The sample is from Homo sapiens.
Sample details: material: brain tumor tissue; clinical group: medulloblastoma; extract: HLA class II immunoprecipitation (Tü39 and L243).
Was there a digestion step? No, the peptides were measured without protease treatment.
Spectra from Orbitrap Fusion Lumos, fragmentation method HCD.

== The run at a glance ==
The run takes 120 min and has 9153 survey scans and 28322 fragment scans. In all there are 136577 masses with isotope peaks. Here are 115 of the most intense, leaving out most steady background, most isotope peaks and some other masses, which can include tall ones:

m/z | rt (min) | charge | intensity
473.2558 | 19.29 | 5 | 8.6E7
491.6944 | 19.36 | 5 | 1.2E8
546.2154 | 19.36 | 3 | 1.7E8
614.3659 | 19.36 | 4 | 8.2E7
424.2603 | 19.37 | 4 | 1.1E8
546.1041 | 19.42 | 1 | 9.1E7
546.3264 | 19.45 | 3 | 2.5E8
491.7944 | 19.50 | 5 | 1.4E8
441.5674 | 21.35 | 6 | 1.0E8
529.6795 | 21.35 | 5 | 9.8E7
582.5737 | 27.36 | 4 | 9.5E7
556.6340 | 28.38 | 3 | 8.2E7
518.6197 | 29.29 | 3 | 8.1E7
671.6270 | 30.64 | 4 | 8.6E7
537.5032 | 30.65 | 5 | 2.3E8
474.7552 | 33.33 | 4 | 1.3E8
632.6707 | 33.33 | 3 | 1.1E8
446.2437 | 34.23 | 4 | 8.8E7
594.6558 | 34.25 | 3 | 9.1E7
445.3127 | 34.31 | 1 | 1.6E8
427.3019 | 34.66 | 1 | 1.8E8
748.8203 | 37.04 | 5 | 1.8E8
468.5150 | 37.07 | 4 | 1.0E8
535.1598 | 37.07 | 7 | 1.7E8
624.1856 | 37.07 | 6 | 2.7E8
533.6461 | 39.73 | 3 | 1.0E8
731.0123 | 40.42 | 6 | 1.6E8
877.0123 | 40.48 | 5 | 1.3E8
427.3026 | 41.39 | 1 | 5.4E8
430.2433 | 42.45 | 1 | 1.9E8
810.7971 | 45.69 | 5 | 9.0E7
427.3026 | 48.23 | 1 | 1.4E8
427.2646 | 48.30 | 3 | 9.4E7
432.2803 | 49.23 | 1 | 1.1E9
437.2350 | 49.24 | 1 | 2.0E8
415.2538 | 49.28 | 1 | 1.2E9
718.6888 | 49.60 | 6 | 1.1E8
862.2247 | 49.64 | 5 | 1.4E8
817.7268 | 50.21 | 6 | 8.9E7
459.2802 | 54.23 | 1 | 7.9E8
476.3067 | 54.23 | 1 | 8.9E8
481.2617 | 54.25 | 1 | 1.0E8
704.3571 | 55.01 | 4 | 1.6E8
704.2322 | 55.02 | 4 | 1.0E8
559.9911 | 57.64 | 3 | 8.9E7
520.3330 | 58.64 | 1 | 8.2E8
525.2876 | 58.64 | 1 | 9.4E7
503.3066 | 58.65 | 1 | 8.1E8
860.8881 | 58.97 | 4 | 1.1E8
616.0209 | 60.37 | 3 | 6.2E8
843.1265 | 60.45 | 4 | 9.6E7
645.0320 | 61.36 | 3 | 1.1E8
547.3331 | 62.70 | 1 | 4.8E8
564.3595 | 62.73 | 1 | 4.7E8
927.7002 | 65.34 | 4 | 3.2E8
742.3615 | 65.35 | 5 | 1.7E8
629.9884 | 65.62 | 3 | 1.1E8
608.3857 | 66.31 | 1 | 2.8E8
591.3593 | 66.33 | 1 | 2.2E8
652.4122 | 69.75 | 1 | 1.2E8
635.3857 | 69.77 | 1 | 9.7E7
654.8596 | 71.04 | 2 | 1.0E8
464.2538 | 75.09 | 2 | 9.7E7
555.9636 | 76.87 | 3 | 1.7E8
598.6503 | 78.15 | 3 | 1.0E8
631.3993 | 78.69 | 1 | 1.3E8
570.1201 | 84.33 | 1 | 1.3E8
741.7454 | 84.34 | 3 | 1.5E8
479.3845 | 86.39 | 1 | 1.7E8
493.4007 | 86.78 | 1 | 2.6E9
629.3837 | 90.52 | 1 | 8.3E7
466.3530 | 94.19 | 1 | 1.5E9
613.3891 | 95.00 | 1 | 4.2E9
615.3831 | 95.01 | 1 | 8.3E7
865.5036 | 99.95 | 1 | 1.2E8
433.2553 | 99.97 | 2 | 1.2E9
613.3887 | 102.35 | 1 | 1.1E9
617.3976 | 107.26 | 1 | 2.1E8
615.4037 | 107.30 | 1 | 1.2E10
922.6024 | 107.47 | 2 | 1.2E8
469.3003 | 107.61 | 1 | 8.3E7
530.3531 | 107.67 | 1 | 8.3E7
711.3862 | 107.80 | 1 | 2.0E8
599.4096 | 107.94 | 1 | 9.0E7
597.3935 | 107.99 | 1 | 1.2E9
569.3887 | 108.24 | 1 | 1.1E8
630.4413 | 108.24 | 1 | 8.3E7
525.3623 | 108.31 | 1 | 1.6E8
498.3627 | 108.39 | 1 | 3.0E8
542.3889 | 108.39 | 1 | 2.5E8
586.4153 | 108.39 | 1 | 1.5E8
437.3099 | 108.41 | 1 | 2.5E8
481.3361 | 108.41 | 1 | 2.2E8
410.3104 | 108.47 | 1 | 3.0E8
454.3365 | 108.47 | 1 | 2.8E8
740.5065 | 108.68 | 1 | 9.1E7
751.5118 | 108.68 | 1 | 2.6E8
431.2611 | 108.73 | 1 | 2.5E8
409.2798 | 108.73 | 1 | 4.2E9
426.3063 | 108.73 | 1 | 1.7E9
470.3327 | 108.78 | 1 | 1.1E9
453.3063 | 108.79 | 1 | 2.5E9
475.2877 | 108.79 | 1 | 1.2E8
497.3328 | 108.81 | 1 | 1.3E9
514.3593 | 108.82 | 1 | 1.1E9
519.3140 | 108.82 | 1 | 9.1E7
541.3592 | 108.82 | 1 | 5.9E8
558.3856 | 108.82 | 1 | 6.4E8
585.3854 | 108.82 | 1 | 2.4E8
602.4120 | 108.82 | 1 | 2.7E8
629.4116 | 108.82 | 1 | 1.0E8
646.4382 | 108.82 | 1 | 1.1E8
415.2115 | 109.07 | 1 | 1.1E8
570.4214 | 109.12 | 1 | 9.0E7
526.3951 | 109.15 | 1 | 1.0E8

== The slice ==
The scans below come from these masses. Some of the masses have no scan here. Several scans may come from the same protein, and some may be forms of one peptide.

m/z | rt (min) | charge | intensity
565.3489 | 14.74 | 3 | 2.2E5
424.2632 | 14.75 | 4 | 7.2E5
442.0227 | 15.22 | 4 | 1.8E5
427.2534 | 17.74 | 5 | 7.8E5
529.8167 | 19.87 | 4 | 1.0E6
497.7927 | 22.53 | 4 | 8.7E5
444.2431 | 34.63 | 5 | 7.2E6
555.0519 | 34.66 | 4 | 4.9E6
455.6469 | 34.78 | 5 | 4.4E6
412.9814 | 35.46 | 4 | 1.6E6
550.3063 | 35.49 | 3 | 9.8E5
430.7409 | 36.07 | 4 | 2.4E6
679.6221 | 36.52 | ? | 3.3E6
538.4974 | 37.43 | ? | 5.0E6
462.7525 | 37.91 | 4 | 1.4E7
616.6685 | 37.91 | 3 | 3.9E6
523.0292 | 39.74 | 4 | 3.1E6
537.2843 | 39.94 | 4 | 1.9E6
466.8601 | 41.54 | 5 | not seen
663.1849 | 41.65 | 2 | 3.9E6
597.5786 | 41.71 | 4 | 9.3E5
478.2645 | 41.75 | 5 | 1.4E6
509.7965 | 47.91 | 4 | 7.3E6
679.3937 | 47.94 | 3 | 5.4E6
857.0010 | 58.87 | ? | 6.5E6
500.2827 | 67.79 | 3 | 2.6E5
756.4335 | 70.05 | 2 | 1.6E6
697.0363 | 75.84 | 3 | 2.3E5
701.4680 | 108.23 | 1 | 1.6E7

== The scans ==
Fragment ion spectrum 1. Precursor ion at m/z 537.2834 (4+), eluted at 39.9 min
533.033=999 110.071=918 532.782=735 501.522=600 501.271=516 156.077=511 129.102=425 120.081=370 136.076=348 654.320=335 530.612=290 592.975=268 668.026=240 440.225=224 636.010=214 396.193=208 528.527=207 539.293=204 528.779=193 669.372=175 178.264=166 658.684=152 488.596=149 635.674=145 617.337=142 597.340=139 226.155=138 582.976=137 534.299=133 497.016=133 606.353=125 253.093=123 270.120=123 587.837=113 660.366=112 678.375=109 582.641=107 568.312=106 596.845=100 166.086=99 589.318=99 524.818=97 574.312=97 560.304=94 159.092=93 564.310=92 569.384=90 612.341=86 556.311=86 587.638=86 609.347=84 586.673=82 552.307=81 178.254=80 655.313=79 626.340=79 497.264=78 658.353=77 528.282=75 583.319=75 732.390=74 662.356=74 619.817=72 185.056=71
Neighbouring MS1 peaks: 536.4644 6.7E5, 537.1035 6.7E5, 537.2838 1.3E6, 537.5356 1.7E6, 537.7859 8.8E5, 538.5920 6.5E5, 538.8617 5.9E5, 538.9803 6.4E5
Suggested sequence: GSPKGNRPAILTYHDVGLNH, probability 99%
Source protein: Protein NDRG4 (NDRG4, Q9ULP0)
Identified fragments: [(110.071, "Imm-H"), (136.076, "Imm-Y"), (156.077, "y(1)"), (226.155, "int. PK"), (253.093, "y(2)-NH3"), (270.120, "y(2)"), (396.193, "y(7)++"), (440.225, "y(4)"), (501.271, "y(18)++++"), (501.522, "y(18)++++ 13C"), (532.782, "prec-H2O++++"), (533.033, "prec-H2O++++ 13C"), (539.293, "y(5)"), (587.837, "b(12)-H2O++"), (592.975, "y(16)+++"), (596.845, "b(12)++"), (626.340, "b(18)+++"), (635.674, "y(17)+++"), (636.010, "y(17)+++ 13C"), (654.320, "y(6)"), (668.026, "y(18)+++"), (669.372, "b(13)-H2O++"), (678.375, "b(13)++")]

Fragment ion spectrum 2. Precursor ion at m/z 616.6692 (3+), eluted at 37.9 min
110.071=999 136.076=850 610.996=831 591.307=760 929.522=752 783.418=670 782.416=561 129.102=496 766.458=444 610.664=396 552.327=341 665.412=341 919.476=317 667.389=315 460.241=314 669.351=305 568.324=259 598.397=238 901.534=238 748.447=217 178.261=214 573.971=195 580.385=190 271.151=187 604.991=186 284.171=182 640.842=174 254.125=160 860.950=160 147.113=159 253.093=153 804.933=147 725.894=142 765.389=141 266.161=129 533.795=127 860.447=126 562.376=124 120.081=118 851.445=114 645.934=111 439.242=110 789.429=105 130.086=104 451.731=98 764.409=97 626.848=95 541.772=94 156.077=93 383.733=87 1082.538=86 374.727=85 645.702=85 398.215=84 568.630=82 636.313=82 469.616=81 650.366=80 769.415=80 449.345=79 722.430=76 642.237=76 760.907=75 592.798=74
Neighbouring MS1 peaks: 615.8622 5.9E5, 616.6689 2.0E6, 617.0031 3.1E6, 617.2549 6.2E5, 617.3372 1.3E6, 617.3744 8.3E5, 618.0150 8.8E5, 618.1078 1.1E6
Suggested sequence: NRPAILTYHDVGLNHK, probability 99%
Source protein: Protein NDRG4 (NDRG4, Q9ULP0)
Identified fragments: [(110.071, "Imm-H"), (129.102, "y(1)-H2O"), (130.086, "y(1)-NH3"), (136.076, "Imm-Y"), (147.113, "y(1)"), (253.093, "int. HD"), (254.125, "b(2)-NH3"), (266.161, "y(2)-H2O"), (271.151, "b(2)"), (284.171, "y(2)"), (374.727, "b(7)-H2O++"), (383.733, "b(7)++"), (398.215, "y(3)"), (439.242, "b(4)"), (451.731, "y(8)-NH3++"), (460.241, "y(8)++"), (533.795, "b(9)++"), (541.772, "y(9)++"), (552.327, "b(5)"), (568.324, "y(5)"), (591.307, "b(10)++"), (610.664, "prec-H2O+++"), (610.996, "prec-NH3+++"), (640.842, "b(11)++"), (650.366, "y(6)-NH3"), (665.412, "b(6)"), (667.389, "y(6)"), (669.351, "b(12)++"), (725.894, "b(13)++"), (748.447, "b(7)-H2O"), (764.409, "y(7)-H2O"), (765.389, "y(7)-NH3"), (766.458, "b(7)"), (782.416, "y(7)"), (789.429, "y(14)++"), (851.445, "b(15)++"), (919.476, "y(8)"), (929.522, "b(8)"), (1082.538, "y(9)")]

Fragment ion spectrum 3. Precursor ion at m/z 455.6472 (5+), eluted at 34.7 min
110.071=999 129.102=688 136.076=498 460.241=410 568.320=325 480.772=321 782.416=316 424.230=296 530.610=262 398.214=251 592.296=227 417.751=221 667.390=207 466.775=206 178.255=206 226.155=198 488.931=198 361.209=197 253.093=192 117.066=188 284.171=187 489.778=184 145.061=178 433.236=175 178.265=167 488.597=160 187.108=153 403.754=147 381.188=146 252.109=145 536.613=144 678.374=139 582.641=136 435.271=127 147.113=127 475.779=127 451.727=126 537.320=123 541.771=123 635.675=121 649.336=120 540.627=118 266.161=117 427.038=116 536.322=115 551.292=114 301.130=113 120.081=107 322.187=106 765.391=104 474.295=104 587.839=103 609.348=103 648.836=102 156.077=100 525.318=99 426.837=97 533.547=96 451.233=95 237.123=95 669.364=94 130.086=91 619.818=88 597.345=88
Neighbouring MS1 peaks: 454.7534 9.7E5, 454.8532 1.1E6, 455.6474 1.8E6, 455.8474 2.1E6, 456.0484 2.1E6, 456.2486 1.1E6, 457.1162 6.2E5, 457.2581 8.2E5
Relative to scan 1, the neutral mass is about 128.10 Da heavier. Recurring here: that scan's b(13)++. Shifted by that mass: that scan's y(1) to 284.171 (y(2) here), y(2) to 398.214 (y(3) here), y(4) to 568.320 (y(5) here), y(5) to 667.390 (y(6) here), y(6) to 782.416 (y(7) here).
Suggested sequence: GSPKGNRPAILTYHDVGLNHK, probability 99%
Source protein: Protein NDRG4 (NDRG4, Q9ULP0)
Identified fragments: [(110.071, "Imm-H"), (117.066, "a(2)"), (129.102, "y(1)-H2O"), (130.086, "y(1)-NH3"), (136.076, "Imm-Y"), (145.061, "b(2)"), (147.113, "y(1)"), (226.155, "int. PK"), (252.109, "int. NH"), (253.093, "int. HD"), (266.161, "y(2)-H2O"), (284.171, "y(2)"), (301.130, "int. YH"), (381.188, "y(3)-NH3"), (398.214, "y(3)"), (424.230, "b(9)-H2O++"), (426.837, "y(19)^5"), (427.038, "y(19)^5 13C"), (433.236, "b(9)++"), (451.233, "y(8)-H2O++"), (451.727, "y(8)-NH3++"), (460.241, "y(8)++"), (480.772, "b(10)-H2O++"), (489.778, "b(10)++"), (536.613, "b(15)+++"), (541.771, "y(9)++"), (551.292, "y(5)-NH3"), (568.320, "y(5)"), (587.839, "b(12)-H2O++"), (592.296, "y(10)++"), (635.675, "y(17)+++"), (648.836, "y(11)++"), (649.336, "y(11)++ 13C"), (667.390, "y(6)"), (669.364, "b(13)-H2O++"), (678.374, "b(13)++"), (765.391, "y(7)-NH3"), (782.416, "y(7)")]

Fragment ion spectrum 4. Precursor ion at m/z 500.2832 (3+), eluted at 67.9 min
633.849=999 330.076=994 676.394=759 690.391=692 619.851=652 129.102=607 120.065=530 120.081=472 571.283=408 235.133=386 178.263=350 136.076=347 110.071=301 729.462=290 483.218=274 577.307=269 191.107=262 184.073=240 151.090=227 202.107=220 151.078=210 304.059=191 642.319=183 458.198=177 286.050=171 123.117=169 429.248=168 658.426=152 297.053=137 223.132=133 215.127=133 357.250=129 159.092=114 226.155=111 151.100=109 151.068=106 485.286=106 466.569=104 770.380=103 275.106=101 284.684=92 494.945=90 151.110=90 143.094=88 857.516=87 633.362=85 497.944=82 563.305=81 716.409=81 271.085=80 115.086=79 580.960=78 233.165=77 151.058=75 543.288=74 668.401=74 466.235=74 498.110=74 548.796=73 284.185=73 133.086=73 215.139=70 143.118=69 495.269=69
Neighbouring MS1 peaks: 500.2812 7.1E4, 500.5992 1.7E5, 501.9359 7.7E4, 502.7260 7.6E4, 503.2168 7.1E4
Suggested sequence: DRDAIAQAVRGLIT, probability 99%
Source protein: Transketolase (TKT, P29401)
Identified fragments: [(120.065, "y(1)"), (215.139, "y(2)-H2O"), (458.198, "b(4)"), (543.288, "a(5)"), (548.796, "b(10)++"), (571.283, "b(5)"), (577.307, "b(11)++"), (633.849, "b(12)++"), (642.319, "b(6)"), (658.426, "y(6)"), (690.391, "b(13)++"), (729.462, "y(7)"), (770.380, "b(7)"), (857.516, "y(8)")]

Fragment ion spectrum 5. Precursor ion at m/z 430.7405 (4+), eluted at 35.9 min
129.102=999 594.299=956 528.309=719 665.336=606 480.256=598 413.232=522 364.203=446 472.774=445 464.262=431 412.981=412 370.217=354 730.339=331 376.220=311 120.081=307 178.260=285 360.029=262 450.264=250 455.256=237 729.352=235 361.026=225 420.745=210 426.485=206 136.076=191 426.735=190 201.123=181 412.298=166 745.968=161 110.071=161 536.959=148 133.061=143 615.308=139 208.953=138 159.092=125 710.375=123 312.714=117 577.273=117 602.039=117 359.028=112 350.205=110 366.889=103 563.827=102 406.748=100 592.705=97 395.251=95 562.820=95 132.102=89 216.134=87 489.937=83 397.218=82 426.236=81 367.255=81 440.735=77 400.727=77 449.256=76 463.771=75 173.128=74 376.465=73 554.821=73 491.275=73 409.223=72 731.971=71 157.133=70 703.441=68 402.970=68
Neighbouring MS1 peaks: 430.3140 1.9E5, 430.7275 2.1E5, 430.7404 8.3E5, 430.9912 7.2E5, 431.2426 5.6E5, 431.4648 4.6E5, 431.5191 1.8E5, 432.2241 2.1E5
Suggested sequence: RRVWELSKANSRFA, probability 90%
Source protein: Antithrombin-III (SERPINC1, P01008)
Identified fragments: [(120.081, "Imm-F"), (159.092, "Imm-W"), (173.128, "int. LS-CO"), (201.123, "int. LS"), (216.134, "int. SK"), (364.203, "b(5)++"), (376.220, "b(9)+++"), (395.251, "b(3)-NH3"), (397.218, "y(7)++"), (420.745, "b(6)++"), (426.236, "prec-H2O++++"), (426.485, "prec-NH3++++"), (426.735, "prec-NH3++++ 13C"), (440.735, "y(8)++"), (455.256, "b(7)-H2O++"), (464.262, "b(7)++"), (480.256, "y(4)"), (528.309, "b(8)++"), (554.821, "b(9)-H2O++"), (563.827, "b(9)++"), (577.273, "y(5)-NH3"), (594.299, "y(5)"), (665.336, "y(6)"), (710.375, "b(5)-NH3")]

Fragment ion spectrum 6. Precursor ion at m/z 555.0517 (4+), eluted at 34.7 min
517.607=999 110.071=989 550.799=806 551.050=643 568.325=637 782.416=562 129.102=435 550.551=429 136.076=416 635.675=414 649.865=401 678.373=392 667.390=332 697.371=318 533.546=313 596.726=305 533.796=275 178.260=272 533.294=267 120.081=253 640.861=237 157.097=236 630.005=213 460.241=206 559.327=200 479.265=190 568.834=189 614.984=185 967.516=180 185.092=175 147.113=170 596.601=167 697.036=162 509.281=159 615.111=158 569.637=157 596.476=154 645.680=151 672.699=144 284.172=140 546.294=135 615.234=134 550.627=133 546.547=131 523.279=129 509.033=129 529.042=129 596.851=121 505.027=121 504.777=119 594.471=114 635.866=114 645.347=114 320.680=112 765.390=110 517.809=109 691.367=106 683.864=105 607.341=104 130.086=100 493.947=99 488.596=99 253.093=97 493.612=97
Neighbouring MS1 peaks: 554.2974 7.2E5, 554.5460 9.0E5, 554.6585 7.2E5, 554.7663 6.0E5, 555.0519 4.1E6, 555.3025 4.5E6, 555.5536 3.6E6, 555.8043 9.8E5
Against scan 3, this peptide measures about 57.02 Da lighter. Shared peaks include that scan's y(1), y(2), y(5), y(6), y(7), y(8)++ and y(17)+++. Shifted by that mass, divided by the ion's charge: that scan's b(13)++ to 649.865 (b(12)++ here), b(15)+++ to 517.607 (b(14)+++ here).
Suggested sequence: SPKGNRPAILTYHDVGLNHK, probability 99%
Source protein: Protein NDRG4 (NDRG4, Q9ULP0)
Identified fragments: [(110.071, "Imm-H"), (129.102, "y(1)-H2O"), (130.086, "y(1)-NH3"), (136.076, "Imm-Y"), (147.113, "y(1)"), (157.097, "b(3)++"), (185.092, "b(2)"), (253.093, "int. HD"), (284.172, "y(2)"), (320.680, "b(6)++"), (460.241, "y(8)++"), (479.265, "b(13)+++"), (509.033, "y(18)++++"), (509.281, "y(18)++++ 13C"), (517.607, "b(14)+++"), (517.809, "b(10)++"), (533.294, "y(19)++++"), (533.546, "y(19)++++ 13C"), (533.796, "y(19)++++ 13C2"), (550.551, "prec-H2O++++"), (550.627, "b(15)+++"), (550.799, "prec-NH3++++"), (551.050, "prec-NH3++++ 13C"), (559.327, "b(11)-H2O++"), (568.325, "y(5)"), (569.637, "b(16)+++"), (635.675, "y(17)+++"), (640.861, "b(12)-H2O++"), (645.347, "b(18)+++"), (645.680, "b(18)+++ 13C"), (649.865, "b(12)++"), (667.390, "y(6)"), (678.373, "y(18)+++"), (765.390, "y(7)-NH3"), (782.416, "y(7)"), (967.516, "b(18)++")]

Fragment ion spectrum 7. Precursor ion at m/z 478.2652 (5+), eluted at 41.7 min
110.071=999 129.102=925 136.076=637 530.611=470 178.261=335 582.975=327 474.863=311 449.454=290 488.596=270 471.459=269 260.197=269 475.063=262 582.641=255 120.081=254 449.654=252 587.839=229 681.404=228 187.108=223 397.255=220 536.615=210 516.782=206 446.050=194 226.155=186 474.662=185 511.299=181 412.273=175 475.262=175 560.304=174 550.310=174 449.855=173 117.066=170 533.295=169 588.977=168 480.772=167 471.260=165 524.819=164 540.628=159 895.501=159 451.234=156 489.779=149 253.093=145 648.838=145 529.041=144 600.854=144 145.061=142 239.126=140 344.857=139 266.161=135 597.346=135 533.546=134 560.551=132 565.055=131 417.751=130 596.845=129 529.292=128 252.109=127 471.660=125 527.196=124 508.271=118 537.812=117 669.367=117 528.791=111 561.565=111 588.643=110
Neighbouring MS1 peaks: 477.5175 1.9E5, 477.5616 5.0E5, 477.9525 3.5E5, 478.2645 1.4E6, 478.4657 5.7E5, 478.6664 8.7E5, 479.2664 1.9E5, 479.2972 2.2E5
Compared with scan 3, the neutral mass is about 113.09 Da heavier. The peaks in common include scan 3's b(2), b(10)++ and b(15)+++. Shifted by that mass: scan 3's y(1) to 260.197 (y(2) here), y(2) to 397.255 (y(3) here), y(3) to 511.299 (y(4) here), y(5) to 681.404 (y(6) here), y(7) to 895.501 (y(8) here).
Suggested sequence: GSPKGNRPAILTYHDVGLNHKL, probability 99%
Source protein: Protein NDRG4 (NDRG4, Q9ULP0)
Identified fragments: [(110.071, "Imm-H"), (117.066, "a(2)"), (136.076, "Imm-Y"), (145.061, "b(2)"), (260.197, "y(2)"), (344.857, "y(9)+++"), (397.255, "y(3)"), (449.454, "y(20)^5"), (449.654, "y(20)^5 13C"), (449.855, "y(20)^5 13C2"), (474.662, "prec-H2O^5"), (474.863, "prec-NH3^5"), (475.063, "prec-NH3^5 13C"), (475.262, "prec-NH3^5 13C2"), (480.772, "b(10)-H2O++"), (489.779, "b(10)++"), (508.271, "y(9)-NH3++"), (511.299, "y(4)"), (516.782, "y(9)++"), (536.615, "b(15)+++"), (587.839, "b(12)-H2O++"), (588.643, "b(17)+++"), (588.977, "b(17)+++ 13C"), (596.845, "b(12)++"), (597.346, "b(12)++ 13C"), (648.838, "y(11)++"), (669.367, "b(13)-H2O++"), (681.404, "y(6)"), (895.501, "y(8)")]

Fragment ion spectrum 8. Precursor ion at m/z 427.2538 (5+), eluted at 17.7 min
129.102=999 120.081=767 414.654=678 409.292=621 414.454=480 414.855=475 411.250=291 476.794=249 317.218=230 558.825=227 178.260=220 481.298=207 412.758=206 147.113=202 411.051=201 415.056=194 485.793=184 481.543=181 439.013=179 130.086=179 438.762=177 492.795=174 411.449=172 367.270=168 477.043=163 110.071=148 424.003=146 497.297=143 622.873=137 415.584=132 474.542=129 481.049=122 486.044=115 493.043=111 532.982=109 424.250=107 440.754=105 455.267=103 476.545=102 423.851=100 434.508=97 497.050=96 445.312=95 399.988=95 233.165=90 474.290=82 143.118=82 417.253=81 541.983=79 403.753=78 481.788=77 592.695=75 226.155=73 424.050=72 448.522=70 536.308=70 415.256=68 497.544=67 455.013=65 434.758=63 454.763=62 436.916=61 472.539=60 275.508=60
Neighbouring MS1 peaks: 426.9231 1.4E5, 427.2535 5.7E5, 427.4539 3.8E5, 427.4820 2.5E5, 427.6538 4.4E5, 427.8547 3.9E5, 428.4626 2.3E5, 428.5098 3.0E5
Suggested sequence: FLRNM(ox)RFAKKHNKKGLK, probability 90%
Source protein: Large ribosomal subunit protein eL29 (RPL29, P47914)
Identified fragments: [(110.071, "Imm-H"), (120.081, "Imm-F"), (129.102, "y(1)-H2O"), (130.086, "y(1)-NH3"), (147.113, "y(1)"), (233.165, "a(2)"), (275.508, "y(7)+++"), (317.218, "y(3)"), (412.758, "y(7)++"), (414.454, "prec-CH4SO^5"), (414.654, "prec-CH4SO^5 13C"), (414.855, "prec-CH4SO^5 13C2"), (415.056, "prec-CH4SO^5 13C3"), (423.851, "prec-NH3^5"), (424.050, "prec-NH3^5 13C"), (424.250, "prec-NH3^5 13C2"), (436.916, "b(10)+++"), (445.312, "y(4)")]

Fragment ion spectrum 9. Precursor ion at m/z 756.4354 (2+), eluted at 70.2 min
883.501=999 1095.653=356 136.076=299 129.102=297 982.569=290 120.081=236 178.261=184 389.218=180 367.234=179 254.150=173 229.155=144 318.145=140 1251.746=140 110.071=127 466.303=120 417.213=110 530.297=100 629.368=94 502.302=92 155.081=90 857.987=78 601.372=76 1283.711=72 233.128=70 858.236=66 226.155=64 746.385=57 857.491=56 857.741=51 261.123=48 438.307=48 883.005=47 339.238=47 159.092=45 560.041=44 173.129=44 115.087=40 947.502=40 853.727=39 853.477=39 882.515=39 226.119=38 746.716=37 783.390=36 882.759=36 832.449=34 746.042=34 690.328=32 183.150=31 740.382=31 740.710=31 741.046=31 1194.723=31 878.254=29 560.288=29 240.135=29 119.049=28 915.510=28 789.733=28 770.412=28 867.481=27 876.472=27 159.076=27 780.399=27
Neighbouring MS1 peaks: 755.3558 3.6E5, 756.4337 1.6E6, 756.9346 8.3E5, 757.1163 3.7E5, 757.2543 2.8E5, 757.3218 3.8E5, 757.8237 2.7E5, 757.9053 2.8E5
Suggested sequence: YPGVLVPSSRGGLPL, probability 90%
Source protein: Arylsulfatase A (ARSA, P15289)
Identified fragments: [(136.076, "Imm-Y"), (155.081, "int. PG"), (229.155, "y(2)"), (233.128, "a(2)"), (254.150, "int. PGV"), (261.123, "b(2)"), (318.145, "b(3)"), (367.234, "int. PGVL"), (389.218, "a(4)"), (417.213, "b(4)"), (466.303, "int. PGVLV"), (502.302, "a(5)"), (530.297, "b(5)"), (601.372, "a(6)"), (629.368, "b(6)"), (883.501, "y(9)"), (982.569, "y(10)"), (1095.653, "y(11)"), (1194.723, "y(12)"), (1251.746, "y(13)"), (1283.711, "b(13)")]

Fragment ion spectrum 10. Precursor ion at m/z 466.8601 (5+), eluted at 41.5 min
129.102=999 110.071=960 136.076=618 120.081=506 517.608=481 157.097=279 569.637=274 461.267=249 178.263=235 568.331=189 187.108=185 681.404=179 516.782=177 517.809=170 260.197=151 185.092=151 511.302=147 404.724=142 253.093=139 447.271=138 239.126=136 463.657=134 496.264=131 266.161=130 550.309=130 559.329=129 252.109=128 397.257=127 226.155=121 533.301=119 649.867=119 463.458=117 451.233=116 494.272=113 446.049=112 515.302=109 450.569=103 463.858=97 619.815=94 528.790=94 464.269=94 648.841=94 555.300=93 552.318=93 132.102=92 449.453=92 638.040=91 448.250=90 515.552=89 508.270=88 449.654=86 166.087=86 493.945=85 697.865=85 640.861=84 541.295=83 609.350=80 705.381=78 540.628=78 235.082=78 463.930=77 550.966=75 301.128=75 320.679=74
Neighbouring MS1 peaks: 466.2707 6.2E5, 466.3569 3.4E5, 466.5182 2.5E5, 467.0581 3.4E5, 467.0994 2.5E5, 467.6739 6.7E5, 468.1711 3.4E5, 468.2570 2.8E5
Compared with scan 7, this peptide measures about 57.03 Da lighter. Shared peaks include scan 7's y(2), y(3), y(4), y(6), y(9)++, y(11)++ and y(20)^5. Shifted by that mass, divided by the ion's charge: that scan's b(10)++ to 461.267 (b(9)++ here), b(12)++ to 568.331 (b(11)++ here), b(15)+++ to 517.608 (b(14)+++ here), b(17)+++ to 569.637 (b(16)+++ here).
Suggested sequence: SPKGNRPAILTYHDVGLNHKL, probability 99%
Source protein: Protein NDRG4 (NDRG4, Q9ULP0)
Identified fragments: [(110.071, "Imm-H"), (132.102, "y(1)"), (136.076, "Imm-Y"), (157.097, "b(3)++"), (185.092, "b(2)"), (226.155, "int. PK"), (252.109, "int. NH"), (253.093, "int. HD"), (260.197, "y(2)"), (266.161, "int. HK"), (301.128, "int. YH"), (320.679, "b(6)++"), (397.257, "y(3)"), (404.724, "b(8)++"), (448.250, "y(8)++"), (449.453, "y(20)^5"), (449.654, "y(20)^5 13C"), (461.267, "b(9)++"), (463.458, "prec-NH3^5"), (463.657, "prec-NH3^5 13C"), (463.858, "prec-NH3^5 13C2"), (494.272, "y(4)-NH3"), (508.270, "y(9)-NH3++"), (511.302, "y(4)"), (516.782, "y(9)++"), (517.608, "b(14)+++"), (517.809, "b(10)++"), (559.329, "b(11)-H2O++"), (568.331, "b(11)++"), (569.637, "b(16)+++"), (640.861, "b(12)-H2O++"), (648.841, "y(11)++"), (649.867, "b(12)++"), (681.404, "y(6)"), (705.381, "y(12)++")]

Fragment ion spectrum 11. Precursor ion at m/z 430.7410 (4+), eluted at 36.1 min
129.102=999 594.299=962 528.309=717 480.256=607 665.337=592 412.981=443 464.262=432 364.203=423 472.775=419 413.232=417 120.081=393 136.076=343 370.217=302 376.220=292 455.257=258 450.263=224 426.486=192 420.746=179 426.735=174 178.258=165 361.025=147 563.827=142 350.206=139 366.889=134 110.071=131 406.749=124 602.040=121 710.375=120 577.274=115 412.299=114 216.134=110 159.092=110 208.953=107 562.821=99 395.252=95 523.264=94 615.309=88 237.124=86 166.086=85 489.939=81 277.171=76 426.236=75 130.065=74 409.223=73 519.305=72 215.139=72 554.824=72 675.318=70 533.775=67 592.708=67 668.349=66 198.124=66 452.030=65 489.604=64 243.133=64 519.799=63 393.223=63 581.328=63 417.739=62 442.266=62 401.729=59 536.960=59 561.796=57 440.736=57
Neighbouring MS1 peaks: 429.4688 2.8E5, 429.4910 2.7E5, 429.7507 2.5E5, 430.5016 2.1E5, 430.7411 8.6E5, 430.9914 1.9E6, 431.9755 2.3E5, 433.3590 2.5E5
Same precursor as scan 5 and at about the same time. The peaks in common include scan 5's b(7)++, b(8)++, b(9)++, b(9)+++, y(4), y(5), y(6) and y(8)++.
Suggested sequence: RRVWELSKANSRFA, probability 99%
Source protein: Antithrombin-III (SERPINC1, P01008)
Identified fragments: [(120.081, "Imm-F"), (159.092, "Imm-W"), (198.124, "int. SK-H2O"), (215.139, "int. EL-CO"), (216.134, "int. SK"), (237.124, "y(2)"), (243.133, "int. EL"), (364.203, "b(5)++"), (376.220, "b(9)+++"), (393.223, "y(3)"), (395.252, "b(3)-NH3"), (420.746, "b(6)++"), (426.236, "prec-H2O++++"), (426.486, "prec-NH3++++"), (426.735, "prec-NH3++++ 13C"), (440.736, "y(8)++"), (455.257, "b(7)-H2O++"), (464.262, "b(7)++"), (480.256, "y(4)"), (519.305, "b(8)-H2O++"), (519.799, "b(8)-NH3++"), (528.309, "b(8)++"), (554.824, "b(9)-H2O++"), (561.796, "y(10)++"), (563.827, "b(9)++"), (577.274, "y(5)-NH3"), (581.328, "b(4)-NH3"), (594.299, "y(5)"), (665.337, "y(6)"), (710.375, "b(5)-NH3")]

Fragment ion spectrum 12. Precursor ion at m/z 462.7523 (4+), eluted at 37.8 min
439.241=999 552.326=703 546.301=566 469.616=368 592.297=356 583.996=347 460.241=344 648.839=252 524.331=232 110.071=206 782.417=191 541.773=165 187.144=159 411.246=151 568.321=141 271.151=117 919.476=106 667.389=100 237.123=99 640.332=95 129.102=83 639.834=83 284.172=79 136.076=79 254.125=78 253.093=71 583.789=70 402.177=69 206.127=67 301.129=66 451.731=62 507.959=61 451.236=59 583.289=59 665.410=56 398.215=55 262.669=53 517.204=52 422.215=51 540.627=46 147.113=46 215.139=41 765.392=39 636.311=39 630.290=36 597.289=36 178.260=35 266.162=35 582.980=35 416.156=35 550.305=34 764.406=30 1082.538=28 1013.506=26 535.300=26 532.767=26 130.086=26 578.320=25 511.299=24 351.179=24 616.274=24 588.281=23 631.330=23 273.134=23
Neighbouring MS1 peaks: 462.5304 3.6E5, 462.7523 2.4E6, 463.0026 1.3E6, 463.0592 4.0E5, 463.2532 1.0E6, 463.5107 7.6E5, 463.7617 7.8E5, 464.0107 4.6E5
The same neutral mass as scan 2, in a different charge state and at about the same time. Recurring here: scan 2's y(3), y(5), y(6), y(7), y(8), y(8)++, y(9) and y(9)++.
Suggested sequence: NRPAILTYHDVGLNHK, probability 99%
Source protein: Protein NDRG4 (NDRG4, Q9ULP0)
Identified fragments: [(110.071, "Imm-H"), (129.102, "y(1)-H2O"), (130.086, "y(1)-NH3"), (136.076, "Imm-Y"), (147.113, "y(1)"), (187.144, "int. LT-CO"), (215.139, "int. LT"), (253.093, "int. HD"), (254.125, "b(2)-NH3"), (266.162, "y(2)-H2O"), (271.151, "b(2)"), (273.134, "int. YH-CO"), (284.172, "y(2)"), (301.129, "int. YH"), (351.179, "b(3)-NH3"), (398.215, "y(3)"), (402.177, "int. TYH"), (411.246, "a(4)"), (416.156, "int. YHD"), (422.215, "b(4)-NH3"), (439.241, "b(4)"), (451.236, "y(8)-H2O++"), (451.731, "y(8)-NH3++"), (460.241, "y(8)++"), (511.299, "y(4)"), (517.204, "int. TYHD"), (524.331, "a(5)"), (532.767, "y(9)-H2O++"), (535.300, "b(5)-NH3"), (541.773, "y(9)++"), (552.326, "b(5)"), (568.321, "y(5)"), (583.289, "y(10)-H2O++"), (583.789, "y(10)-NH3++"), (592.297, "y(10)++"), (639.834, "y(11)-H2O++"), (640.332, "y(11)-NH3++"), (648.839, "y(11)++"), (665.410, "b(6)"), (667.389, "y(6)"), (764.406, "y(7)-H2O"), (765.392, "y(7)-NH3"), (782.417, "y(7)"), (919.476, "y(8)"), (1082.538, "y(9)")]

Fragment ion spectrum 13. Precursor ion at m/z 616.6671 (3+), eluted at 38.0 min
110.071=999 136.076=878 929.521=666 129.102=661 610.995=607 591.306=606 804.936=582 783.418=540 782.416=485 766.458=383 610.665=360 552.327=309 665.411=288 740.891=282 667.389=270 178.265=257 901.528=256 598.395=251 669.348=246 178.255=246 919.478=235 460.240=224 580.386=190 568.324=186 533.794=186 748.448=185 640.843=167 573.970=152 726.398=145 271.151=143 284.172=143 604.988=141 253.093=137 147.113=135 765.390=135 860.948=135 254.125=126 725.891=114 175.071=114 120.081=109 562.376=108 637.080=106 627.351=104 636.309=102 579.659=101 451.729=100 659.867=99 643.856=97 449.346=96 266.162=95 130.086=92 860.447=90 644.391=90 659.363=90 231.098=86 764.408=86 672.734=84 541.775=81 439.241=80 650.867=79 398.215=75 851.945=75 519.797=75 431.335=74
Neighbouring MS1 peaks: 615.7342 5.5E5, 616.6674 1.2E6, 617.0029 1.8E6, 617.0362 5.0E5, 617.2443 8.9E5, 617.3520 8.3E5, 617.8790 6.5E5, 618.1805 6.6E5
Same neutral mass as scan 12, in a different charge state and at about the same time. Recurring here: scan 12's y(2), y(3), y(5), y(6), y(7), y(8), y(8)++ and y(9)++.
Suggested sequence: NRPAILTYHDVGLNHK, probability 99%
Source protein: Protein NDRG4 (NDRG4, Q9ULP0)
Identified fragments: [(110.071, "Imm-H"), (129.102, "y(1)-H2O"), (130.086, "y(1)-NH3"), (136.076, "Imm-Y"), (147.113, "y(1)"), (253.093, "int. HD"), (254.125, "b(2)-NH3"), (266.162, "y(2)-H2O"), (271.151, "b(2)"), (284.172, "y(2)"), (398.215, "y(3)"), (439.241, "b(4)"), (451.729, "y(8)-NH3++"), (460.240, "y(8)++"), (533.794, "b(9)++"), (541.775, "y(9)++"), (552.327, "b(5)"), (568.324, "y(5)"), (591.306, "b(10)++"), (610.665, "prec-H2O+++"), (610.995, "prec-NH3+++"), (640.843, "b(11)++"), (665.411, "b(6)"), (667.389, "y(6)"), (669.348, "b(12)++"), (725.891, "b(13)++"), (726.398, "b(13)++ 13C"), (748.448, "b(7)-H2O"), (764.408, "y(7)-H2O"), (765.390, "y(7)-NH3"), (766.458, "b(7)"), (782.416, "y(7)"), (901.528, "a(8)"), (919.478, "y(8)"), (929.521, "b(8)")]

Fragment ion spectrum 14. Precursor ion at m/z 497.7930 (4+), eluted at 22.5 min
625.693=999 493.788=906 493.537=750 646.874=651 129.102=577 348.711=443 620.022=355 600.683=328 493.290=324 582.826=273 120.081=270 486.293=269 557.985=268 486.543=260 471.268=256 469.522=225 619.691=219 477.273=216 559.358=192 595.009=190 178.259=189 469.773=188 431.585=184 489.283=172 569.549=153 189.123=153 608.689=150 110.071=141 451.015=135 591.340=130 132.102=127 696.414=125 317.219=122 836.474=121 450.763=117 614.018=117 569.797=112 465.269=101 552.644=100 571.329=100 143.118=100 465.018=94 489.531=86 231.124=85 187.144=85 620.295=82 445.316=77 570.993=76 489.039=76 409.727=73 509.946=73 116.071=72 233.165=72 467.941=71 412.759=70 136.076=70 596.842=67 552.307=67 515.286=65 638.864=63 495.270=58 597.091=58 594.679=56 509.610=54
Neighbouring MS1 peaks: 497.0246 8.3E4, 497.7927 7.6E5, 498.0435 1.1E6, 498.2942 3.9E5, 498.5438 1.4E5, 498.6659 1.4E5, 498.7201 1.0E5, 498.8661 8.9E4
Suggested sequence: FLRNMRFAKKHNKKGL, probability 99%
Source protein: Large ribosomal subunit protein eL29 (RPL29, P47914)
Identified fragments: [(110.071, "Imm-H"), (120.081, "Imm-F"), (132.102, "y(1)"), (189.123, "y(2)"), (233.165, "a(2)"), (317.219, "y(3)"), (348.711, "y(6)++"), (409.727, "b(6)++"), (412.759, "y(7)++"), (431.585, "b(10)+++"), (445.316, "y(4)"), (477.273, "b(11)+++"), (493.290, "prec-H2O++++"), (493.537, "prec-NH3++++"), (493.788, "prec-NH3++++ 13C"), (515.286, "b(12)+++"), (557.985, "b(13)+++"), (559.358, "y(5)"), (582.826, "b(9)++"), (600.683, "b(14)+++"), (619.691, "b(15)+++"), (620.022, "b(15)+++ 13C"), (646.874, "b(10)++"), (696.414, "y(6)"), (836.474, "b(13)++")]

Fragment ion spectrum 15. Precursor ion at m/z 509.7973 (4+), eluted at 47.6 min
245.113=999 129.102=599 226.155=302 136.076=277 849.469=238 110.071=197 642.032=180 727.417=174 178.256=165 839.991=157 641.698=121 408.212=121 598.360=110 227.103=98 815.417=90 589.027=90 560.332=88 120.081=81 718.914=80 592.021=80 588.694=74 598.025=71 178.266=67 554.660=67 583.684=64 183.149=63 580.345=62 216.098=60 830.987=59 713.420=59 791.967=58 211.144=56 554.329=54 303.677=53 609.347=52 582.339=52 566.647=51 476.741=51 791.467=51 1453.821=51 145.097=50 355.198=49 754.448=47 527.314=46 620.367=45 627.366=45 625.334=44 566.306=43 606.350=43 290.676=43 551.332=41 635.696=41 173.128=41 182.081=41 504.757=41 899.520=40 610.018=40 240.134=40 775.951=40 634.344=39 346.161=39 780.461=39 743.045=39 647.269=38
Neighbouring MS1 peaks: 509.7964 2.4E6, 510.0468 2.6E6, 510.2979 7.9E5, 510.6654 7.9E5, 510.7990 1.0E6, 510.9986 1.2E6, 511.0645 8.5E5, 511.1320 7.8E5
Suggested sequence: LPKPEKSLAKVEKELTPE, probability 90%
Source protein: Antithrombin-III (SERPINC1, P01008)
Identified fragments: [(183.149, "a(2)"), (211.144, "b(2)"), (227.103, "y(2)-H2O"), (245.113, "y(2)"), (346.161, "y(3)"), (355.198, "int. KPE"), (566.647, "y(15)+++"), (580.345, "int. PKPEK"), (598.025, "b(16)+++"), (598.360, "b(16)+++ 13C"), (609.347, "y(16)+++"), (641.698, "y(17)+++"), (642.032, "y(17)+++ 13C"), (727.417, "y(13)-H2O++"), (780.461, "b(7)"), (849.469, "y(15)++"), (1453.821, "y(13)-H2O")]

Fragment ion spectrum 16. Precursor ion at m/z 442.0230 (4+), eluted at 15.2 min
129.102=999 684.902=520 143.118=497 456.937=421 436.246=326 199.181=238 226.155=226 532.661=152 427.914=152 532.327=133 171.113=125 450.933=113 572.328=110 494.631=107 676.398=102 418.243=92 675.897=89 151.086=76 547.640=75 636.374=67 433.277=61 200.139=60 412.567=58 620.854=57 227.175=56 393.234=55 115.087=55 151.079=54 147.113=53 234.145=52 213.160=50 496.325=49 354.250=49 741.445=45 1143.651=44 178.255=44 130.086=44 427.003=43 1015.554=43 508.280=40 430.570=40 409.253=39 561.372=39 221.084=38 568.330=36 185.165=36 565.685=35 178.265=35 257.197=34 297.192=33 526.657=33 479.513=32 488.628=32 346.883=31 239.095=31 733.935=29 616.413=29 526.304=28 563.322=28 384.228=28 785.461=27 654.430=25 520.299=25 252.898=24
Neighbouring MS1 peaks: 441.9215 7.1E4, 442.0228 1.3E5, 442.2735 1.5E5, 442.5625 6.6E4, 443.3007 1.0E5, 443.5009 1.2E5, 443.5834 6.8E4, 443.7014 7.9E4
Suggested sequence: AVLLPKKTESHKAKSK, probability 99%
Source protein: Histone H2A type 2-C (H2AC20, Q16777)
Identified fragments: [(129.102, "y(1)-H2O"), (130.086, "y(1)-NH3"), (143.118, "a(2)"), (147.113, "y(1)"), (171.113, "b(2)"), (185.165, "int. VL-CO"), (199.181, "int. LL-CO"), (200.139, "int. KA"), (213.160, "int. VL"), (226.155, "int. PK"), (227.175, "int. LL"), (234.145, "y(2)"), (257.197, "int. KK"), (354.250, "int. PKK"), (384.228, "y(7)-H2O++"), (393.234, "y(7)++"), (433.277, "y(4)"), (456.937, "y(12)+++"), (494.631, "y(13)+++"), (508.280, "y(9)++"), (532.327, "y(14)+++"), (532.661, "y(14)+++ 13C"), (561.372, "y(5)"), (563.322, "y(10)-H2O++"), (572.328, "y(10)++"), (636.374, "y(11)++"), (675.897, "y(12)-H2O++"), (676.398, "y(12)-H2O++ 13C"), (684.902, "y(12)++"), (741.445, "y(13)++"), (785.461, "y(7)"), (1015.554, "y(9)"), (1143.651, "y(10)")]

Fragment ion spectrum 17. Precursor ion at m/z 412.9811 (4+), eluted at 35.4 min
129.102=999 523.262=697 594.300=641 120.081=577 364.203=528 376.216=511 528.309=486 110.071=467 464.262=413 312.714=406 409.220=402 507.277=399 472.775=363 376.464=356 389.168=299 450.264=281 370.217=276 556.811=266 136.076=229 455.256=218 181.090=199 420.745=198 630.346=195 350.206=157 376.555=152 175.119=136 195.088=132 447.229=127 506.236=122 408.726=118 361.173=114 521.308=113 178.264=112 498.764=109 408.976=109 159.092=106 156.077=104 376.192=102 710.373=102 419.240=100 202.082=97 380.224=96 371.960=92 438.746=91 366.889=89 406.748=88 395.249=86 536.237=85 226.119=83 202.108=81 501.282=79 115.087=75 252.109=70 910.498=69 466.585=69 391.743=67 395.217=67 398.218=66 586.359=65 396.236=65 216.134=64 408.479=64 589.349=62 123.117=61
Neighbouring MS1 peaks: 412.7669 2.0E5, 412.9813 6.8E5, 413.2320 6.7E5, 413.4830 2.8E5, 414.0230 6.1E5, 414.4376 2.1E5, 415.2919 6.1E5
Compared with scan 5, the neutral mass is about 71.04 Da lighter. Shared peaks include that scan's b(5)++, b(6)++, b(7)++ and b(8)++. Shifted by that mass: scan 5's y(4) to 409.220 (y(3) here), y(5) to 523.262 (y(4) here), y(6) to 594.300 (y(5) here).
Suggested sequence: RRVWELSKANSRF, probability 99%
Source protein: Antithrombin-III (SERPINC1, P01008)
Identified fragments: [(120.081, "Imm-F"), (159.092, "Imm-W"), (202.082, "int. NS"), (216.134, "int. SK"), (364.203, "b(5)++"), (395.249, "b(3)-NH3"), (408.479, "prec-H2O++++"), (408.726, "prec-NH3++++"), (408.976, "prec-NH3++++ 13C"), (409.220, "y(3)"), (420.745, "b(6)++"), (455.256, "b(7)-H2O++"), (464.262, "b(7)++"), (506.236, "y(4)-NH3"), (523.262, "y(4)"), (528.309, "b(8)++"), (594.300, "y(5)"), (710.373, "b(5)-NH3"), (910.498, "b(7)-NH3")]
Further peaks fit a co-eluting peptide: HGGHFVHMRGLPFR [z=4] - y(1) 175.119, b(2) 195.088, b(3) 252.109, b(4) 389.168, y(3) 419.240, b(5) 536.237, y(5) 589.349

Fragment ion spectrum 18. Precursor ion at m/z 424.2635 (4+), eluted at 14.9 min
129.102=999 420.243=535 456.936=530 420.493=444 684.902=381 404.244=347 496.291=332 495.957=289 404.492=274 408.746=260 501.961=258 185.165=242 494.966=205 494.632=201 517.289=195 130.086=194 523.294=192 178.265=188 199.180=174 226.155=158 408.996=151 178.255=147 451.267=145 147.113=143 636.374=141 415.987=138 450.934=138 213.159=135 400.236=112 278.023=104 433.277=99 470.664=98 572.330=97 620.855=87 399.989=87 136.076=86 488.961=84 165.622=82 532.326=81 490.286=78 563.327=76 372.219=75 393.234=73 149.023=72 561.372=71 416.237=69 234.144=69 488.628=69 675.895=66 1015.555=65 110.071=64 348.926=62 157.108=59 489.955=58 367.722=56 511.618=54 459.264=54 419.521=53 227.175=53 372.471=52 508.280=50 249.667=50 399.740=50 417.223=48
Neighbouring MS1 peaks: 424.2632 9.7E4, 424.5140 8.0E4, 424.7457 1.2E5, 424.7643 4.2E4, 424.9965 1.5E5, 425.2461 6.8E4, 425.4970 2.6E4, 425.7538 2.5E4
Compared with scan 16, this peptide measures about 71.04 Da lighter. Recurring here: scan 16's y(9), y(9)++, y(10)++, y(11)++, y(12)++, y(12)+++, y(13)+++ and y(14)+++.
Suggested sequence: VLLPKKTESHKAKSK, probability 99%
Source protein: Histone H2A type 2-C (H2AC20, Q16777)
Identified fragments: [(110.071, "Imm-H"), (129.102, "y(1)-H2O"), (130.086, "y(1)-NH3"), (147.113, "y(1)"), (185.165, "a(2)"), (213.159, "b(2)"), (234.144, "y(2)"), (393.234, "y(7)++"), (433.277, "y(4)"), (456.936, "y(12)+++"), (494.632, "y(13)+++"), (494.966, "y(13)+++ 13C"), (508.280, "y(9)++"), (532.326, "y(14)+++"), (561.372, "y(5)"), (563.327, "y(10)-H2O++"), (572.330, "y(10)++"), (636.374, "y(11)++"), (675.895, "y(12)-H2O++"), (684.902, "y(12)++"), (1015.555, "y(9)")]

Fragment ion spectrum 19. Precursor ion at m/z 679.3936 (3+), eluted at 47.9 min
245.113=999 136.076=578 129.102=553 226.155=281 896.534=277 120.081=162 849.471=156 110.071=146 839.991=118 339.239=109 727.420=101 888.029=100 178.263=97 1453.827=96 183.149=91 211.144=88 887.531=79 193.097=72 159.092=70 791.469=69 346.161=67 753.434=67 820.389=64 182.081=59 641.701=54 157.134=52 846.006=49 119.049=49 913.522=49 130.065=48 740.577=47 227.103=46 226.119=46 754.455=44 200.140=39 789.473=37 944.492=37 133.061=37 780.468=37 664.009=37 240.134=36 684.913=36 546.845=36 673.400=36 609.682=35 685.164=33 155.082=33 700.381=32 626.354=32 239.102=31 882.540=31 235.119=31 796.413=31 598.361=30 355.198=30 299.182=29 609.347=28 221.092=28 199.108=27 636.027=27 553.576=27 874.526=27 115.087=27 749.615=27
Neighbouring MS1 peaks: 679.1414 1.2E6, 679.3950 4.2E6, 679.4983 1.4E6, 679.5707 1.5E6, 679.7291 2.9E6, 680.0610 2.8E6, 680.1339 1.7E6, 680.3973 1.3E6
Same neutral mass as scan 15, in a different charge state and at about the same time. The peaks in common include scan 15's b(2), b(7), y(2), y(3), y(15)++, y(16)+++ and y(17)+++.
Suggested sequence: LPKPEKSLAKVEKELTPE, probability 90%
Source protein: Antithrombin-III (SERPINC1, P01008)
Identified fragments: [(183.149, "a(2)"), (199.108, "int. TP"), (200.140, "int. AK"), (211.144, "b(2)"), (226.155, "int. PK"), (227.103, "y(2)-H2O"), (245.113, "y(2)"), (339.239, "b(3)"), (346.161, "y(3)"), (355.198, "int. KPE"), (546.845, "b(10)++"), (609.347, "y(16)+++"), (609.682, "y(16)+++ 13C"), (626.354, "int. PEKSLA"), (641.701, "y(17)+++"), (673.400, "prec-H2O+++"), (727.420, "y(13)-H2O++"), (780.468, "b(7)"), (789.473, "b(14)++"), (846.006, "b(15)++"), (849.471, "y(15)++"), (887.531, "b(16)-H2O++"), (888.029, "b(16)-NH3++"), (896.534, "b(16)++"), (913.522, "y(16)++"), (944.492, "y(8)"), (1453.827, "y(13)-H2O")]

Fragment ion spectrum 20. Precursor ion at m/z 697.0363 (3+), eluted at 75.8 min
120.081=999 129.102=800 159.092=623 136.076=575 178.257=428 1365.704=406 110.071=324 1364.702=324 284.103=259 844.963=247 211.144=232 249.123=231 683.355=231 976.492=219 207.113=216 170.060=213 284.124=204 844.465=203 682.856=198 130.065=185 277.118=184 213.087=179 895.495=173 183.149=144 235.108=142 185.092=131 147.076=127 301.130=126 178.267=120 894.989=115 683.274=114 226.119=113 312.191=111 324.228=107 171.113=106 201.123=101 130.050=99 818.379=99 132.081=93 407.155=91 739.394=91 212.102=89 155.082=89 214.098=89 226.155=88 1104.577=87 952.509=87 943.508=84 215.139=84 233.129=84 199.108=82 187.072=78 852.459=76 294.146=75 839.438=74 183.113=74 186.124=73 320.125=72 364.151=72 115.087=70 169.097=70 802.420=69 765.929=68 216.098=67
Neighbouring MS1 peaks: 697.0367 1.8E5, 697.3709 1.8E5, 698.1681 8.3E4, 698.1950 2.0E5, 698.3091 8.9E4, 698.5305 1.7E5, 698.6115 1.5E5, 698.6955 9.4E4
Suggested sequence: WNTPLLPYKSYRIYFQ, probability 99%
Source protein: Receptor-type tyrosine-protein phosphatase mu (PTPRM, P28827)
Identified fragments: [(120.081, "Imm-F"), (130.050, "y(1)-NH3"), (136.076, "Imm-Y"), (147.076, "y(1)"), (159.092, "Imm-W"), (277.118, "y(2)-NH3"), (284.103, "b(2)-NH3"), (294.146, "y(2)"), (301.130, "b(2)"), (312.191, "int. TPL"), (324.228, "int. PLL"), (682.856, "y(10)++"), (683.355, "y(10)++ 13C"), (739.394, "y(11)++"), (844.465, "y(13)++"), (844.963, "y(13)++ 13C"), (894.989, "y(14)++"), (895.495, "y(14)++ 13C"), (976.492, "y(7)"), (1104.577, "y(8)"), (1364.702, "y(10)"), (1365.704, "y(10) 13C")]

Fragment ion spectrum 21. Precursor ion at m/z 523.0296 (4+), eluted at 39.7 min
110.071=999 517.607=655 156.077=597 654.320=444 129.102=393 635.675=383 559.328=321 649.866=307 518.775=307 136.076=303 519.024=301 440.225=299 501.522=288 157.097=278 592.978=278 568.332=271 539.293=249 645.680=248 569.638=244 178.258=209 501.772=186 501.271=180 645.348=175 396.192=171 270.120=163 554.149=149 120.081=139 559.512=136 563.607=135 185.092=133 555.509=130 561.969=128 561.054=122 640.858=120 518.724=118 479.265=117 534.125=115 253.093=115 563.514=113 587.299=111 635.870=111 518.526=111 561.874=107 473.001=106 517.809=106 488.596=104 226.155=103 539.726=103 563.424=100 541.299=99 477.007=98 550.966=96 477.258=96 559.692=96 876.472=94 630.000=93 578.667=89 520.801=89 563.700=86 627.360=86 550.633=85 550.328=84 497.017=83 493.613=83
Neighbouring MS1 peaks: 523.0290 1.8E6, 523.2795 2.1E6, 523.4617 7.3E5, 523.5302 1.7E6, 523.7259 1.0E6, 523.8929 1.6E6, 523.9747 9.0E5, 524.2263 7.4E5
Against scan 1, the neutral mass is about 57.02 Da lighter. The peaks in common include that scan's y(2), y(4), y(5), y(6), y(7)++, y(16)+++, y(17)+++ and y(18)++++. Moved by the same mass, divided by the ion's charge: scan 1's b(12)++ to 568.332 (b(11)++ here), b(13)++ to 649.866 (b(12)++ here).
Suggested sequence: SPKGNRPAILTYHDVGLNH, probability 99%
Source protein: Protein NDRG4 (NDRG4, Q9ULP0)
Identified fragments: [(110.071, "Imm-H"), (136.076, "Imm-Y"), (156.077, "y(1)"), (157.097, "b(3)++"), (185.092, "b(2)"), (226.155, "int. PK"), (253.093, "y(2)-NH3"), (270.120, "y(2)"), (396.192, "y(7)++"), (440.225, "y(4)"), (477.007, "y(17)++++"), (477.258, "y(17)++++ 13C"), (479.265, "b(13)+++"), (501.271, "y(18)++++"), (501.522, "y(18)++++ 13C"), (501.772, "y(18)++++ 13C2"), (517.607, "b(14)+++"), (517.809, "b(10)++"), (518.526, "prec-H2O++++"), (518.775, "prec-NH3++++"), (519.024, "prec-NH3++++ 13C"), (539.293, "y(5)"), (550.633, "b(15)+++"), (550.966, "b(15)+++ 13C"), (559.328, "b(11)-H2O++"), (568.332, "b(11)++"), (569.638, "b(16)+++"), (592.978, "y(16)+++"), (635.675, "y(17)+++"), (640.858, "b(12)-H2O++"), (645.348, "b(18)+++"), (645.680, "b(18)+++ 13C"), (649.866, "b(12)++"), (654.320, "y(6)")]

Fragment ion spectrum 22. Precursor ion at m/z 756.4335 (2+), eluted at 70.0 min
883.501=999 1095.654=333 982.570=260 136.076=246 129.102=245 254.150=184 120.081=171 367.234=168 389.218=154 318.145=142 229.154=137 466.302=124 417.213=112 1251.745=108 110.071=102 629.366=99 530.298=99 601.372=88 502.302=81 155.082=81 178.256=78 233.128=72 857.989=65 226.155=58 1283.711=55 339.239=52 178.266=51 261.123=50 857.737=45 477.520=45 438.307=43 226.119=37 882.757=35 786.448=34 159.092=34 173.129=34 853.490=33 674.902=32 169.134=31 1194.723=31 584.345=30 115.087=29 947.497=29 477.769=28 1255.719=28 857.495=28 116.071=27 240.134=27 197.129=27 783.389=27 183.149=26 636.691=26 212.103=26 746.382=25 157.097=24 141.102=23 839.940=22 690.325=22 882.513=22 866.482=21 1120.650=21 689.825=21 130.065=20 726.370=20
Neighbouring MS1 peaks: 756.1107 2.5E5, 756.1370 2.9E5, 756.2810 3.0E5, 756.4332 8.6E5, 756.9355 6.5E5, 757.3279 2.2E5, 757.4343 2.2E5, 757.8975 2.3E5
Same precursor as scan 9 and at about the same time. Recurring here: scan 9's b(6), b(13), y(2), y(9), y(10), y(11), y(12) and y(13).
Suggested sequence: YPGVLVPSSRGGLPL, probability 99%
Source protein: Arylsulfatase A (ARSA, P15289)
Identified fragments: [(129.102, "int. GV-CO"), (136.076, "Imm-Y"), (155.082, "int. PG"), (157.097, "int. GV"), (169.134, "int. VP-CO"), (197.129, "int. VP"), (229.154, "y(2)"), (233.128, "a(2)"), (254.150, "int. PGV"), (261.123, "b(2)"), (318.145, "b(3)"), (367.234, "int. PGVL"), (389.218, "a(4)"), (417.213, "b(4)"), (466.302, "int. PGVLV"), (502.302, "a(5)"), (530.298, "b(5)"), (601.372, "a(6)"), (629.366, "b(6)"), (674.902, "y(14)++"), (786.448, "y(8)"), (866.482, "y(9)-NH3"), (883.501, "y(9)"), (982.570, "y(10)"), (1095.654, "y(11)"), (1194.723, "y(12)"), (1251.745, "y(13)"), (1255.719, "a(13)"), (1283.711, "b(13)")]

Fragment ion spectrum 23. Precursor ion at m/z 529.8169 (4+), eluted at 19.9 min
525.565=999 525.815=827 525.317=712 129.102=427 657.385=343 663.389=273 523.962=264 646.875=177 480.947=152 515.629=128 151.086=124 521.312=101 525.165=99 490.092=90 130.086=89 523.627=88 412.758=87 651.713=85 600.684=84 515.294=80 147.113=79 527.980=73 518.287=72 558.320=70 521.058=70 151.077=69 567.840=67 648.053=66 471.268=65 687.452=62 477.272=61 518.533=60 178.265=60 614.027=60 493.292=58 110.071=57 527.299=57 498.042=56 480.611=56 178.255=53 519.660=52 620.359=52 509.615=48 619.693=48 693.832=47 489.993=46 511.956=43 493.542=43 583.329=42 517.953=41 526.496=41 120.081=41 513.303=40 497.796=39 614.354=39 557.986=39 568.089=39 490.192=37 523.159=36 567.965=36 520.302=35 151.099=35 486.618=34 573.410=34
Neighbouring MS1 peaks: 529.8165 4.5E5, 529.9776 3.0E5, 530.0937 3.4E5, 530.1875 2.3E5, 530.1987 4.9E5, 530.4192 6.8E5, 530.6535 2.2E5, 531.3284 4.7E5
Against scan 14, this peptide measures about 128.10 Da heavier. Recurring here: scan 14's b(10)++, b(11)+++, b(13)+++, b(14)+++ and b(15)+++. Moved by the same mass, divided by the ion's charge: that scan's y(4) to 573.410 (y(5) here), y(5) to 687.452 (y(6) here), y(6)++ to 412.758 (y(7)++ here).
Suggested sequence: FLRNMRFAKKHNKKGLK, probability 90%
Source protein: Large ribosomal subunit protein eL29 (RPL29, P47914)
Identified fragments: [(110.071, "Imm-H"), (120.081, "Imm-F"), (129.102, "y(1)-H2O"), (130.086, "y(1)-NH3"), (147.113, "y(1)"), (412.758, "y(7)++"), (477.272, "b(11)+++"), (525.317, "prec-H2O++++"), (525.565, "prec-NH3++++"), (525.815, "prec-NH3++++ 13C"), (557.986, "b(13)+++"), (558.320, "b(13)+++ 13C"), (573.410, "y(5)"), (600.684, "b(14)+++"), (619.693, "b(15)+++"), (646.875, "b(10)++"), (657.385, "b(16)+++"), (687.452, "y(6)")]

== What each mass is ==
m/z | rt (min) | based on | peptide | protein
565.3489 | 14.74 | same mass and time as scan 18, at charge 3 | VLLPKKTESHKAKSK | H2AC20
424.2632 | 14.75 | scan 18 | VLLPKKTESHKAKSK | H2AC20
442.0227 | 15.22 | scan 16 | AVLLPKKTESHKAKSK | H2AC20
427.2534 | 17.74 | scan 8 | FLRNM(ox)RFAKKHNKKGLK | RPL29
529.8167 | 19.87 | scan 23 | FLRNMRFAKKHNKKGLK | RPL29
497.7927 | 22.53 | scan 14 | FLRNMRFAKKHNKKGL | RPL29
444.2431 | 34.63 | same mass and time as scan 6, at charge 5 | SPKGNRPAILTYHDVGLNHK | NDRG4
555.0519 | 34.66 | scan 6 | SPKGNRPAILTYHDVGLNHK | NDRG4
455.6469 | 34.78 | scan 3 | GSPKGNRPAILTYHDVGLNHK | NDRG4
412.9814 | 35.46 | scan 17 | RRVWELSKANSRF | SERPINC1
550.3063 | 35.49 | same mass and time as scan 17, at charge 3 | RRVWELSKANSRF | SERPINC1
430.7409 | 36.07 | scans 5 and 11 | RRVWELSKANSRFA | SERPINC1
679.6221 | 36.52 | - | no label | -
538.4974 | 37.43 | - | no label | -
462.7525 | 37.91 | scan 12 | NRPAILTYHDVGLNHK | NDRG4
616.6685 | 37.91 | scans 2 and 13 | NRPAILTYHDVGLNHK | NDRG4
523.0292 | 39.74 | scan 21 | SPKGNRPAILTYHDVGLNH | NDRG4
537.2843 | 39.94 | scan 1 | GSPKGNRPAILTYHDVGLNH | NDRG4
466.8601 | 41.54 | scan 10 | SPKGNRPAILTYHDVGLNHKL | NDRG4
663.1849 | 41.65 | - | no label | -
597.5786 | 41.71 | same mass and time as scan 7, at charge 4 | GSPKGNRPAILTYHDVGLNHKL | NDRG4
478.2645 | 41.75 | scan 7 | GSPKGNRPAILTYHDVGLNHKL | NDRG4
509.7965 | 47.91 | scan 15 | LPKPEKSLAKVEKELTPE | SERPINC1
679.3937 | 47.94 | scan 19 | LPKPEKSLAKVEKELTPE | SERPINC1
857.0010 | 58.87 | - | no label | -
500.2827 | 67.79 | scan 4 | DRDAIAQAVRGLIT | TKT
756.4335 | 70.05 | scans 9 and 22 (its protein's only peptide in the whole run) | YPGVLVPSSRGGLPL | ARSA (rests on one peptide)
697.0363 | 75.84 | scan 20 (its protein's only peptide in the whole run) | WNTPLLPYKSYRIYFQ | PTPRM (rests on one peptide)
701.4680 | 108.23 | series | probably a PEG-type polymer or detergent, in a series 44.026 Da apart in neutral mass | -

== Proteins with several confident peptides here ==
- Scans 1, 2, 3, 6, 7, 10, 12, 13 and 21: 7 peptides of Protein NDRG4 (NDRG4, Q9ULP0). These scans cover residues 24-45 of its 352 residues.
- Scans 5, 11, 15, 17 and 19: 3 peptides of Antithrombin-III (SERPINC1, P01008). These scans cover residues 78-91 and 317-334 of its 464 residues.
- Scans 8, 14 and 23: 2 peptides of Large ribosomal subunit protein eL29 (RPL29, P47914). These scans cover residues 39-55 of its 159 residues.
- Scans 16 and 18: 2 peptides of Histone H2A type 2-C (H2AC20, Q16777). These scans cover residues 114-129 of its 129 residues.